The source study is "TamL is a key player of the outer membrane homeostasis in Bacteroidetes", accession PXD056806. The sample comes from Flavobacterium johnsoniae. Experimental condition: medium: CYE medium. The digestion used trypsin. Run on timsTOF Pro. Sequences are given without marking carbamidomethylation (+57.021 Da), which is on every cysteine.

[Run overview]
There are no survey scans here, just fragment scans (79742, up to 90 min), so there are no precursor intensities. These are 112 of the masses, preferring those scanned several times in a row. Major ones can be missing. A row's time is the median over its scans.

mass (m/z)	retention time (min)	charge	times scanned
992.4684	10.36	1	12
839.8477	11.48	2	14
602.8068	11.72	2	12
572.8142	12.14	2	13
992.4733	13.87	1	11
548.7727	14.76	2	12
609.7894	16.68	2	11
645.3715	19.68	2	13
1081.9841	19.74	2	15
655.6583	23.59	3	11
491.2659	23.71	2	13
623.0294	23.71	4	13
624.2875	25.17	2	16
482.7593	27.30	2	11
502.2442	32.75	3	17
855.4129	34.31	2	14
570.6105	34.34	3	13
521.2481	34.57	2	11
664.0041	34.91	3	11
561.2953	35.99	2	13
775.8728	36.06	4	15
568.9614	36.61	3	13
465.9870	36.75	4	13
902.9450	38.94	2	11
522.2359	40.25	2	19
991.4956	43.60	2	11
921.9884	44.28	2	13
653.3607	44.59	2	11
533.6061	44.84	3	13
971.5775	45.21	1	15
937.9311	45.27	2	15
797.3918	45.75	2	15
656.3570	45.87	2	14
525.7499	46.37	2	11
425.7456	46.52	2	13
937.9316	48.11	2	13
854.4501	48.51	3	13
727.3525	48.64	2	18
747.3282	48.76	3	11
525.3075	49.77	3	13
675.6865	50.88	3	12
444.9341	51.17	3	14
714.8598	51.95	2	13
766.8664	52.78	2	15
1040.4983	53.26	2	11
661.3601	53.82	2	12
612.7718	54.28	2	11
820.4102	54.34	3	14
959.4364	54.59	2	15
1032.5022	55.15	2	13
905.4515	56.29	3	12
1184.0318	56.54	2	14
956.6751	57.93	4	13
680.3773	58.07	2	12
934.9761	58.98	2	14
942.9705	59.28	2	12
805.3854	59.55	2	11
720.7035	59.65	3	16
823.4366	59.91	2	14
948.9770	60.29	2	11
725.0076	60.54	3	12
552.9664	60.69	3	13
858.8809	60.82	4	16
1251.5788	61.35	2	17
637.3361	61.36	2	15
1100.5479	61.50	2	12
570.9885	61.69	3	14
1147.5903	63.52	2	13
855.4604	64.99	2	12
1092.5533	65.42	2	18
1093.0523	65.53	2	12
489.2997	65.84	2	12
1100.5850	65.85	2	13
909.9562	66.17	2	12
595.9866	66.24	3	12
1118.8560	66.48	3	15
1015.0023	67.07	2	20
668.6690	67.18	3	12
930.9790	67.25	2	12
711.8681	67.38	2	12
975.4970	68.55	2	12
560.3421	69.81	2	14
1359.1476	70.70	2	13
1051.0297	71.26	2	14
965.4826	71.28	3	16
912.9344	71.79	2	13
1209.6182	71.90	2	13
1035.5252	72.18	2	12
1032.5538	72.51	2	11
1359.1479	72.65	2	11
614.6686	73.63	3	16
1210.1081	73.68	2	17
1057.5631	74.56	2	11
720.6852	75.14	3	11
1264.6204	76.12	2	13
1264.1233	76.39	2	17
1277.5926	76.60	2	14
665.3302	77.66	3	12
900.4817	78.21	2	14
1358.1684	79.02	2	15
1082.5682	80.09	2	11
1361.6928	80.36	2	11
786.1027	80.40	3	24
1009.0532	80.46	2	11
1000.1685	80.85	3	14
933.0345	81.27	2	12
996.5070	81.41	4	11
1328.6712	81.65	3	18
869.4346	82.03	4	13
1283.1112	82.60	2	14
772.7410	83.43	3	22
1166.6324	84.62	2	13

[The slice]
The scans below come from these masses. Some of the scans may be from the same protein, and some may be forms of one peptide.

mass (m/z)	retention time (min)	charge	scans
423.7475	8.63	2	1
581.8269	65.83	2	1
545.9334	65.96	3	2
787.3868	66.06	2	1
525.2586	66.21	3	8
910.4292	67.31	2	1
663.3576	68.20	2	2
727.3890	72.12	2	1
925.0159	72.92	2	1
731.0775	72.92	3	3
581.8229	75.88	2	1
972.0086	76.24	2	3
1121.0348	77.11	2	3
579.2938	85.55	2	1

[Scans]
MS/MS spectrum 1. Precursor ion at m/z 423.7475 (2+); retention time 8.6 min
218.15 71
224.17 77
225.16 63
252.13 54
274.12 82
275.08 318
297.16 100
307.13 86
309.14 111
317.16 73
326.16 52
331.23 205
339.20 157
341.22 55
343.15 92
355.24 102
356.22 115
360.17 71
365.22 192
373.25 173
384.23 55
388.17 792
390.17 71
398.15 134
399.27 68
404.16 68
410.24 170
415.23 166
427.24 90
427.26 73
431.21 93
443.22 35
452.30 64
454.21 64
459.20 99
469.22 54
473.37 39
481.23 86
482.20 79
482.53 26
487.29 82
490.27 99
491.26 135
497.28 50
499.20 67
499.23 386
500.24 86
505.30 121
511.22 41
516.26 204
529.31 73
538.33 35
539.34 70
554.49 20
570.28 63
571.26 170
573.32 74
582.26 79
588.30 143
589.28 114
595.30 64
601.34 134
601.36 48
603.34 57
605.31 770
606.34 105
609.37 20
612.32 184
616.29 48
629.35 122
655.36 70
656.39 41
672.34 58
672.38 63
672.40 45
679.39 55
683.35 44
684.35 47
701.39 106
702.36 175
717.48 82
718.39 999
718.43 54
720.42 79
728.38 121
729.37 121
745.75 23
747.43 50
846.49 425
Sequence: KLNCLAK (0.98)
Peak annotations:
218.15: y2
331.23: y3
491.26: y4
605.31: y5
718.39: y6
356.22: b3
516.26: b4
629.35: b5
224.17: b2-H2O
225.16: b2-NH3
339.20: b3-NH3
499.23: b4-NH3
612.32: b5-NH3
683.35: b6-NH3
415.23: p-NH3²⁺
846.49: p
388.17: LNC internal
459.20: NCLA internal

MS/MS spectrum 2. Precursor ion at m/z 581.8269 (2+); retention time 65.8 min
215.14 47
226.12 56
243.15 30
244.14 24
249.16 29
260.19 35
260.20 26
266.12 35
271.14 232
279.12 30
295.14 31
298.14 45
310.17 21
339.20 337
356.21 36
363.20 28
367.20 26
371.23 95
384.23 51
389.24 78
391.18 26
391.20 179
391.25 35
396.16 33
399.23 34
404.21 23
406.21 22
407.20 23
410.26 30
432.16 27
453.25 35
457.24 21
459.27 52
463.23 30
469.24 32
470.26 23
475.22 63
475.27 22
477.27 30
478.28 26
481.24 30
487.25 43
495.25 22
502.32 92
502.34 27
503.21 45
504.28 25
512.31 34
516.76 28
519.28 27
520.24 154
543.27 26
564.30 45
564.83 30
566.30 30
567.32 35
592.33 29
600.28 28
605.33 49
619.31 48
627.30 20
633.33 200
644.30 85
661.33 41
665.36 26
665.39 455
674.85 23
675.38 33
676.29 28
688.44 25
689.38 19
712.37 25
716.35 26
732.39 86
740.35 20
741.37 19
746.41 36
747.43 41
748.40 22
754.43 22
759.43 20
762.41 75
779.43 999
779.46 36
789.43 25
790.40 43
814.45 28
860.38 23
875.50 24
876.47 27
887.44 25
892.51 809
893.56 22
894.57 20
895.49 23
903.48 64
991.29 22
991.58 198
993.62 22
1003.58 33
Sequence: GNVINYLEIK (0.99)
Peak annotations:
260.20: y2
389.24: y3
502.32: y4
665.39: y5
779.43: y6
892.51: y7
991.58: y8
271.14: b3
384.23: b4
661.33: b6
371.23: y3-H2O
762.41: y6-NH3
367.20: b4-NH3
481.24: b5-NH3
644.30: b6-NH3
243.15: a3
391.20: INY internal
504.28: INYL internal
519.28: YLEI internal
520.24: NYLE internal

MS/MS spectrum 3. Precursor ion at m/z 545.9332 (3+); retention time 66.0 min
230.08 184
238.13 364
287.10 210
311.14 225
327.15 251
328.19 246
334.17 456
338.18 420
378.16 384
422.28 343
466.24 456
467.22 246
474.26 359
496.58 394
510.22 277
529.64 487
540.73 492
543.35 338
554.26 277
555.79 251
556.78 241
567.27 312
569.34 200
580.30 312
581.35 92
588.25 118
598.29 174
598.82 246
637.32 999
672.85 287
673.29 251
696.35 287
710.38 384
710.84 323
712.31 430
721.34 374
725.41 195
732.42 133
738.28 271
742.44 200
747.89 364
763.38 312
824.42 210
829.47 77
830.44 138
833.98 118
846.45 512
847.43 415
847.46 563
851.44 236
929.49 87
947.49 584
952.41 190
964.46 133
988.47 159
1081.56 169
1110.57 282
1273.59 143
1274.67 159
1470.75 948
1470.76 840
Sequence: NTFYYTNYFFKK (0.99)
Peak annotations:
422.28: y3
569.34: y4
732.42: y5
846.45: y6
947.49: y7
474.26: y7²⁺
1110.57: y8
555.79: y8²⁺
637.32: y9²⁺
710.84: y10²⁺
929.49: y7-H2O

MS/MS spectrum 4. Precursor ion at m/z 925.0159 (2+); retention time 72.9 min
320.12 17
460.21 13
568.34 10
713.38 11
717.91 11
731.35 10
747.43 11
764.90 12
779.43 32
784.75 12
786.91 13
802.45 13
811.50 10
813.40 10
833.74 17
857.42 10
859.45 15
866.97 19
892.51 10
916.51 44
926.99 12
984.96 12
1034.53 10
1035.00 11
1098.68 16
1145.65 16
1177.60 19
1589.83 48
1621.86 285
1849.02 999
Sequence: VKPAQYGNVINYLEIK (0.85)
Peak annotations:
779.43: y6
892.51: y7
1621.86: y14
1589.83: b14
866.97: y15-NH3²⁺
786.91: b14-NH3²⁺
916.51: p-NH3²⁺
1849.02: p

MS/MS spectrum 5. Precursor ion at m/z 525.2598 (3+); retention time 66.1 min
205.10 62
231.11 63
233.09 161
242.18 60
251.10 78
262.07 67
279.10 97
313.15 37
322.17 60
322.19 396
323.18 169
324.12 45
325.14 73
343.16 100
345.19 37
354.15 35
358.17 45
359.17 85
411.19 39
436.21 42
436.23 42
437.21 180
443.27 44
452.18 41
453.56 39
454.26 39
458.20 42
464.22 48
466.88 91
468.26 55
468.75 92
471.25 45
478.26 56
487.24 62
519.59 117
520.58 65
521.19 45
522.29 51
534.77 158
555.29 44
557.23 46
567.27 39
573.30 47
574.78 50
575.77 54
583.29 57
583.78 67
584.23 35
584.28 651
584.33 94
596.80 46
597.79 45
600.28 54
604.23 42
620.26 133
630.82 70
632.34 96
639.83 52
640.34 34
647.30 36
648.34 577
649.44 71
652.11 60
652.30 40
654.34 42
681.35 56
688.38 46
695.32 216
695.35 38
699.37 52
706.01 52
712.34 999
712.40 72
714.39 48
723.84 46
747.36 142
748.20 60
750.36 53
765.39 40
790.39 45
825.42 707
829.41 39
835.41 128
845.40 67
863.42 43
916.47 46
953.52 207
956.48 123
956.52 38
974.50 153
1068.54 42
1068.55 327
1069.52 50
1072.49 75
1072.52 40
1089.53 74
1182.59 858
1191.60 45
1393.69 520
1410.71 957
Sequence: YDLNDKIQFDFR (0.99)
Peak annotations:
322.19: y2
437.21: y3
584.28: y4
712.34: y5
825.42: y6
953.52: y7
1068.54: y8
534.77: y8²⁺
1182.59: y9
648.34: y10²⁺
1410.71: y11
279.10: b2
695.32: y5-NH3
468.26: y7-H2O²⁺
468.75: y7-NH3²⁺
583.29: y9-NH3²⁺
639.83: y10-NH3²⁺
1393.69: y11-NH3
604.23: b5-NH3
845.40: b7-NH3
487.24: b8-NH3²⁺
251.10: a2
519.59: p-NH3³⁺
242.18: KI internal
343.16: DLN internal
358.17: NDK internal

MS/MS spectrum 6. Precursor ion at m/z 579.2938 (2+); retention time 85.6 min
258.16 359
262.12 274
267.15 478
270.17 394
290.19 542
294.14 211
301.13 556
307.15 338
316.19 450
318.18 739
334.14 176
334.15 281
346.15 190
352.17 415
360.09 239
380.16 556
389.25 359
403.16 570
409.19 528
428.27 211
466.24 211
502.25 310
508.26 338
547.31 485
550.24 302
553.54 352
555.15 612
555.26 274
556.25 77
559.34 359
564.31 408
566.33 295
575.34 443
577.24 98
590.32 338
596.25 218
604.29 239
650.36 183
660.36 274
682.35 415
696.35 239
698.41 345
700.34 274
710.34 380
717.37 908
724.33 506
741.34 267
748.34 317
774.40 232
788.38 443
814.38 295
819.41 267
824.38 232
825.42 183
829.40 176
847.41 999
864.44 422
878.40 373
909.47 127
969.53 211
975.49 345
Sequence: FGLVWNFFQ (0.99)
Peak annotations:
294.14: y2
555.26: y4
741.34: y5
318.18: b3
717.37: b6
864.44: b7
700.34: b6-NH3
847.41: b7-NH3
290.19: a3
409.19: NFF internal

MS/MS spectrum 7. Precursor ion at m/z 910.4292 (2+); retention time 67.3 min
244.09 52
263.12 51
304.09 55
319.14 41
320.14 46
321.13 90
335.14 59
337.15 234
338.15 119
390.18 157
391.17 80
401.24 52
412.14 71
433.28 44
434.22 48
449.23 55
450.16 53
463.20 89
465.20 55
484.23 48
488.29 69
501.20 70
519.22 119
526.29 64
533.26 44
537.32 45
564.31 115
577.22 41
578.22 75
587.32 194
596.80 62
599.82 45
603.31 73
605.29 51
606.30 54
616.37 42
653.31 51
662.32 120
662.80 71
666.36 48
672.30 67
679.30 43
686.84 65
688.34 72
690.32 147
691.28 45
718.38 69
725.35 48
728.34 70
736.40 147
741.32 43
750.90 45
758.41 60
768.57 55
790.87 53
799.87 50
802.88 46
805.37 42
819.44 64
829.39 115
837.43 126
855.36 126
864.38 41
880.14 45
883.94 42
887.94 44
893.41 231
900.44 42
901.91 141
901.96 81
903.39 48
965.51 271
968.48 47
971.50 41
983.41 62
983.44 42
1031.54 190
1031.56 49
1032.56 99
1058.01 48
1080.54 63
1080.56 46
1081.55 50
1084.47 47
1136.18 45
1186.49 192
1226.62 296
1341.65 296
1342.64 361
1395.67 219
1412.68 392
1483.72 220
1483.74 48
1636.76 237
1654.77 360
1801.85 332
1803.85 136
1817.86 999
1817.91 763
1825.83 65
Sequence: EALLHTATQNFDAANGF (0.99)
Peak annotations:
337.15: y3
741.32: y7
855.36: y8
983.41: y9
1084.47: y10
564.31: b5
736.40: b7
837.43: b8
965.51: b9
1226.62: b11
1341.65: b12
1412.68: b13
1483.72: b14
1654.77: b16
319.14: y3-H2O
390.18: y4-H2O
577.22: y6-NH3
718.38: b7-H2O
819.44: b8-H2O
605.29: b11-NH3²⁺
662.32: b12-H2O²⁺
662.80: b12-NH3²⁺
1395.67: b13-NH3
790.87: b15-NH3²⁺
1636.76: b16-H2O
901.91: p-NH3²⁺
1342.64: b12+i

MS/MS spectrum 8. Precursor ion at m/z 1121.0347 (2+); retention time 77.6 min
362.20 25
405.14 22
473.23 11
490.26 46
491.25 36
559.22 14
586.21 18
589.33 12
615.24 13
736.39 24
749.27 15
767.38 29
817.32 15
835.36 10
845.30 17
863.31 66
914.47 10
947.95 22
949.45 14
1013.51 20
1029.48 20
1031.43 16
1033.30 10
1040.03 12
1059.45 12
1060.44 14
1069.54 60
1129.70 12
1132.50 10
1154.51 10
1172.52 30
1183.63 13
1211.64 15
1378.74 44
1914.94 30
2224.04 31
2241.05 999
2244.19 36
Sequence: YYGN[Deamidated]SYNPVIGEFFVQNTK (0.95)
Peak annotations:
362.20: y3
490.26: y4
589.33: y5
736.39: y6
1069.54: y9
1378.74: y12
1914.94: y17
586.21: b5
749.27: b6
863.31: b7
1059.45: b9
1172.52: b10
473.23: y4-NH3
949.45: y17-NH3²⁺
845.30: b7-H2O
1154.51: b10-H2O
2241.05: p
1060.44: b9+i

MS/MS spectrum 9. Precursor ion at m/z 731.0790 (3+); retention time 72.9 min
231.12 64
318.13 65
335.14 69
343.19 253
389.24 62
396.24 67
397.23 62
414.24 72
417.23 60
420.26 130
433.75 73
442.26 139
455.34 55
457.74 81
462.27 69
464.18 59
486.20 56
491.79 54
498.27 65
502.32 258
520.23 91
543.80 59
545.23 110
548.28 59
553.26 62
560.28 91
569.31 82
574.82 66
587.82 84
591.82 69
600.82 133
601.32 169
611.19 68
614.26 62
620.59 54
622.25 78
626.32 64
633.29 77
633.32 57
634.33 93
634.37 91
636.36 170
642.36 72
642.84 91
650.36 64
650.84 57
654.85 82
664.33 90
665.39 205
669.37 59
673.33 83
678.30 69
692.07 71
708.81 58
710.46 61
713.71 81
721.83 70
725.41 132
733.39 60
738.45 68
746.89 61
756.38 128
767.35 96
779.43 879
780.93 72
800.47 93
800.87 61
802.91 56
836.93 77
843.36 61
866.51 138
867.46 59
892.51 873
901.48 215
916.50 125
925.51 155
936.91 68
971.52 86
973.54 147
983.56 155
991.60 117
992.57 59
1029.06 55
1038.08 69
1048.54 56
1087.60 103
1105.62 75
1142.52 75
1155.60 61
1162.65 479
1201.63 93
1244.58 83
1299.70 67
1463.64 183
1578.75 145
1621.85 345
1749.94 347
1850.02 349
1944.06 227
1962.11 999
Against scan 4, this peptide measures about 342.20 Da heavier. Recurring here: that scan's y6, y7 and y14.
Sequence: TQIVKPAQYGNVINYLEIK (0.99)
Peak annotations:
389.24: y3
502.32: y4
665.39: y5
779.43: y6
892.51: y7
991.60: y8
1105.62: y9
1162.65: y10
1621.85: y14
1749.94: y15
1962.11: y17
343.19: b3
442.26: b4
738.45: b7
866.51: b8
433.75: b8²⁺
543.80: b10²⁺
600.82: b11²⁺
1299.70: b12
650.36: b12²⁺
1087.60: y9-H2O
654.85: y11-NH3²⁺
802.91: y14-NH3²⁺
916.50: y16-NH3²⁺
1944.06: y17-H2O
591.82: b11-H2O²⁺
836.93: b15-NH3²⁺
725.41: p-NH3³⁺
335.14: YGN internal
601.32: b11²⁺+i

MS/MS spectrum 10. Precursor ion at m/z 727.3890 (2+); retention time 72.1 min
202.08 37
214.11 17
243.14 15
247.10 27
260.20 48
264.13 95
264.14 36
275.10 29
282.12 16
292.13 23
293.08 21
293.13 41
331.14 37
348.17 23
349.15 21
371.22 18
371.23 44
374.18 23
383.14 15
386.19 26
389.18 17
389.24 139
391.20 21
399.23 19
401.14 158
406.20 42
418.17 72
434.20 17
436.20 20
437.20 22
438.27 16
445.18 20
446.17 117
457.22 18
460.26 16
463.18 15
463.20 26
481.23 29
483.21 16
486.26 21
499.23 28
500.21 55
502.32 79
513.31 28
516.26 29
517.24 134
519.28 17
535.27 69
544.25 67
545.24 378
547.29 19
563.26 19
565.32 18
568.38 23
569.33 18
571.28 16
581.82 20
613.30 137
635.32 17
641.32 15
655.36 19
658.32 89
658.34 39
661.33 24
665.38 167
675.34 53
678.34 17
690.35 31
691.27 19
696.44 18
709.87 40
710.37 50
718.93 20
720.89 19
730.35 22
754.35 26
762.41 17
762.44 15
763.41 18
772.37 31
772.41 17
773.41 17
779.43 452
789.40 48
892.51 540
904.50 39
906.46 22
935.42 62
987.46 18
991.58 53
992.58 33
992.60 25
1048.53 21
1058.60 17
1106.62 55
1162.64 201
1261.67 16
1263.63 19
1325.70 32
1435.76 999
Against scan 2, this peptide measures about 291.12 Da heavier. The peaks in common include scan 2's y2, y3, y4, y5, y6, y7 and y8. Moved by the same mass: scan 2's b4 to 675.34 (b6 here).
Sequence: QYGNVINYLEIK (0.99)
Peak annotations:
260.20: y2
389.24: y3
502.32: y4
665.38: y5
779.43: y6
892.51: y7
991.58: y8
1162.64: y10
581.82: y10²⁺
1325.70: y11
292.13: b2
349.15: b3
463.20: b4
675.34: b6
789.40: b7
371.23: y3-H2O
762.41: y6-NH3
275.10: b2-NH3
331.14: b3-H2O
445.18: b4-H2O
446.17: b4-NH3
544.25: b5-H2O
545.24: b5-NH3
658.32: b6-NH3
772.37: b7-NH3
935.42: b8-NH3
391.20: INY internal
406.20: YLE internal
434.20: YGNV internal
519.28: YLEI internal

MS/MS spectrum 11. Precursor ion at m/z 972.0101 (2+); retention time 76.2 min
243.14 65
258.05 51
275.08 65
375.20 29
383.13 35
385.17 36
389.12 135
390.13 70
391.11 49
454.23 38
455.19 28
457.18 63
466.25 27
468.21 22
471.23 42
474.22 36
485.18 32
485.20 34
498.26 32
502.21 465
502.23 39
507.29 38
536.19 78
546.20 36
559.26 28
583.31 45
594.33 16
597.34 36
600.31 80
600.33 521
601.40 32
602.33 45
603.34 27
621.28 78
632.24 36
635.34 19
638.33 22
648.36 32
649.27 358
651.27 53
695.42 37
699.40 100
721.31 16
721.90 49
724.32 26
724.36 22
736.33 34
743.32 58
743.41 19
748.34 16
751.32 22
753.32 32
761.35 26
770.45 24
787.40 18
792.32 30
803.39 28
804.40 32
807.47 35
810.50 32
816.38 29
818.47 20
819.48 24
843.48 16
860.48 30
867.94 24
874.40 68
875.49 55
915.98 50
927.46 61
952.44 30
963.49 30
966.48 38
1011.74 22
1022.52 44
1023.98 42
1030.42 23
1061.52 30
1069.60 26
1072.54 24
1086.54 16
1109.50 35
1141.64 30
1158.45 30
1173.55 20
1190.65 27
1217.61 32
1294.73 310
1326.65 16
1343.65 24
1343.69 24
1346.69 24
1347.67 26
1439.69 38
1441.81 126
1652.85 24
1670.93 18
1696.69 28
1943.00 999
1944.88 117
Sequence: NCNIFPGAVISAVPQDLK (0.99)
Peak annotations:
600.33: y5
699.40: y6
770.45: y7
1294.73: y13
1441.81: y14
275.08: b2
389.12: b3
502.21: b4
649.27: b5
874.40: b8
1086.54: b10
1343.69: b13
583.31: y5-NH3
258.05: b2-NH3
485.18: b4-NH3
632.24: b5-NH3
1326.65: b13-NH3
474.22: a4
621.28: a5
963.49: p-NH3²⁺
1943.00: p
375.20: NIF internal
454.23: PQDL internal

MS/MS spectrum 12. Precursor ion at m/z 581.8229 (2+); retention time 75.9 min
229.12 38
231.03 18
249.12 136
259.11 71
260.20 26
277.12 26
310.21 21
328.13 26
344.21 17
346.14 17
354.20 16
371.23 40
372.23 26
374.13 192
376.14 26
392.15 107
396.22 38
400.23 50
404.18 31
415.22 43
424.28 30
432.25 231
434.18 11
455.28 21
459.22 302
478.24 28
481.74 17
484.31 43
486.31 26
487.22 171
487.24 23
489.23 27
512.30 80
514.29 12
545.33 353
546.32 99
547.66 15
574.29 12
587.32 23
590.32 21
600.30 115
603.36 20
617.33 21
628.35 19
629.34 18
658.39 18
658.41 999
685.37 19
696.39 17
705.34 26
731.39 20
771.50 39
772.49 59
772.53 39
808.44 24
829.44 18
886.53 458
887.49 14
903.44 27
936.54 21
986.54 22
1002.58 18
Sequence: EFDILIGDIK (0.99)
Peak annotations:
260.20: y2
432.25: y4
545.33: y5
658.41: y6
771.50: y7
886.53: y8
277.12: b2
392.15: b3
731.39: b6
903.44: b8
415.22: y4-NH3
259.11: b2-H2O
374.13: b3-H2O
487.22: b4-H2O
600.30: b5-H2O
249.12: a2
229.12: DI internal
455.28: DILI internal

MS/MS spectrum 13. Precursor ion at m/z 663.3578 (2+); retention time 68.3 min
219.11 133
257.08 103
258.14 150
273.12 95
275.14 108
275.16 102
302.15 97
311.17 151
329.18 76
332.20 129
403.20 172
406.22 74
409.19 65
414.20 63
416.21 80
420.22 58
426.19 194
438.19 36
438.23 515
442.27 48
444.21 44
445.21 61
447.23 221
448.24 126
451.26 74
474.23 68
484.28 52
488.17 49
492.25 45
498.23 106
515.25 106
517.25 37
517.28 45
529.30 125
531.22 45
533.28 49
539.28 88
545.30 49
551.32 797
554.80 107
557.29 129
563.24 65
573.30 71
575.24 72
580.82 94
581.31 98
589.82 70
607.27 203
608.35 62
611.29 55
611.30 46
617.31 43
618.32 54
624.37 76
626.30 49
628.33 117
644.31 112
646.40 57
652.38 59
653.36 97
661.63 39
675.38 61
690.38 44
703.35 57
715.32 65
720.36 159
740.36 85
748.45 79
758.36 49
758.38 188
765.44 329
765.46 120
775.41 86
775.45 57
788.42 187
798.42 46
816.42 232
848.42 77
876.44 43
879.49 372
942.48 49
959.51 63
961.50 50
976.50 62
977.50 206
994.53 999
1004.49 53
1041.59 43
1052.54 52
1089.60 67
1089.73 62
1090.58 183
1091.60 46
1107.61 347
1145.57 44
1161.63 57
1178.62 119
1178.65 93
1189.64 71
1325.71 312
Sequence: FALDNTLLYQK (0.99)
Peak annotations:
438.23: y3
551.32: y4
765.44: y6
879.49: y7
994.53: y8
1107.61: y9
1178.65: y10
589.82: y10²⁺
219.11: b2
332.20: b3
447.23: b4
775.41: b7
258.14: y2-NH3
420.22: y3-H2O
976.50: y8-H2O
977.50: y8-NH3
1089.60: y9-H2O
1090.58: y9-NH3
545.30: y9-H2O²⁺
1161.63: y10-NH3
580.82: y10-H2O²⁺
581.31: y10-NH3²⁺
644.31: b6-H2O
758.38: b7-NH3
1325.71: p
329.18: NTL internal
442.27: NTLL internal

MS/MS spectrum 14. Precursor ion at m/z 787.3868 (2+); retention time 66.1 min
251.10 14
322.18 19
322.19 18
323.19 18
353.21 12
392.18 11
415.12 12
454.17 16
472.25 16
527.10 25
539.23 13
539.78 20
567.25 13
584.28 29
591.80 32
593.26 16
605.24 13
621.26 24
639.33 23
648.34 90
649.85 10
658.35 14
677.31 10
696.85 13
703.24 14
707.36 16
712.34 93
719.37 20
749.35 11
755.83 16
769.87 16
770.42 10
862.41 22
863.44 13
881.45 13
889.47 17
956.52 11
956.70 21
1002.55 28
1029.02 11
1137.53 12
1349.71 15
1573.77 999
Same neutral mass as scan 5, in a different charge state and at about the same time. The peaks in common include that scan's y2, y4, y5 and y10²⁺.
Sequence: YDLNDKIQFDFR (0.99)
Peak annotations:
322.19: y2
584.28: y4
712.34: y5
591.80: y9²⁺
648.34: y10²⁺
392.18: b3
621.26: b5
749.35: b6
567.25: y4-NH3
639.33: y10-H2O²⁺
696.85: y11-H2O²⁺
251.10: a2
593.26: a5
1573.77: p

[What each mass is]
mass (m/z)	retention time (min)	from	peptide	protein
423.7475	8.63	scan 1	KLNCLAK	Lipoprotein (A5FBE8)
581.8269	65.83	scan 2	GNVINYLEIK	Porin (A5FIK3)
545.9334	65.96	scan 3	NTFYYTNYFFKK	Porin (A5FIK3)
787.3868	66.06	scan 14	YDLNDKIQFDFR	Porin (A5FIK3)
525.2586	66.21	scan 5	YDLNDKIQFDFR	Porin (A5FIK3)
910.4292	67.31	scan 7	EALLHTATQNFDAANGF	Lipoprotein (A5FBE8)
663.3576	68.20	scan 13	FALDNTLLYQK	Porin (A5FIK3)
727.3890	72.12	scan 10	QYGNVINYLEIK	Porin (A5FIK3)
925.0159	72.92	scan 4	VKPAQYGNVINYLEIK	Porin (A5FIK3)
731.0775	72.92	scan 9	TQIVKPAQYGNVINYLEIK	Porin (A5FIK3)
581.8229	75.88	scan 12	EFDILIGDIK	Lipoprotein (A5FBE8)
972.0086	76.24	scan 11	NCNIFPGAVISAVPQDLK	Acyl-[acyl-carrier-protein]--UDP-N-acetylglucosamine O-acyltransferase (A0A1M5SQ65)
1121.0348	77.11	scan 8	YYGN[Deamidated]SYNPVIGEFFVQNTK	Porin (A5FIK3)
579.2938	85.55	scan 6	FGLVWNFFQ	Porin (A5FIK3)

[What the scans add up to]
- Scans 1, 7 and 12: 3 peptides of Lipoprotein (Fjoh_4478, A5FBE8). These scans cover residues 52-58, 74-83 and 157-173 of its 173 residues.
- Scans 2, 3, 4, 5, 6, 8, 9, 10, 13 and 14: 9 peptides of Porin (Fjoh_1926, A5FIK3). These scans cover residues 413-424, 497-515, 525-535, 552-563, 579-597 and 649-657 of its 657 residues.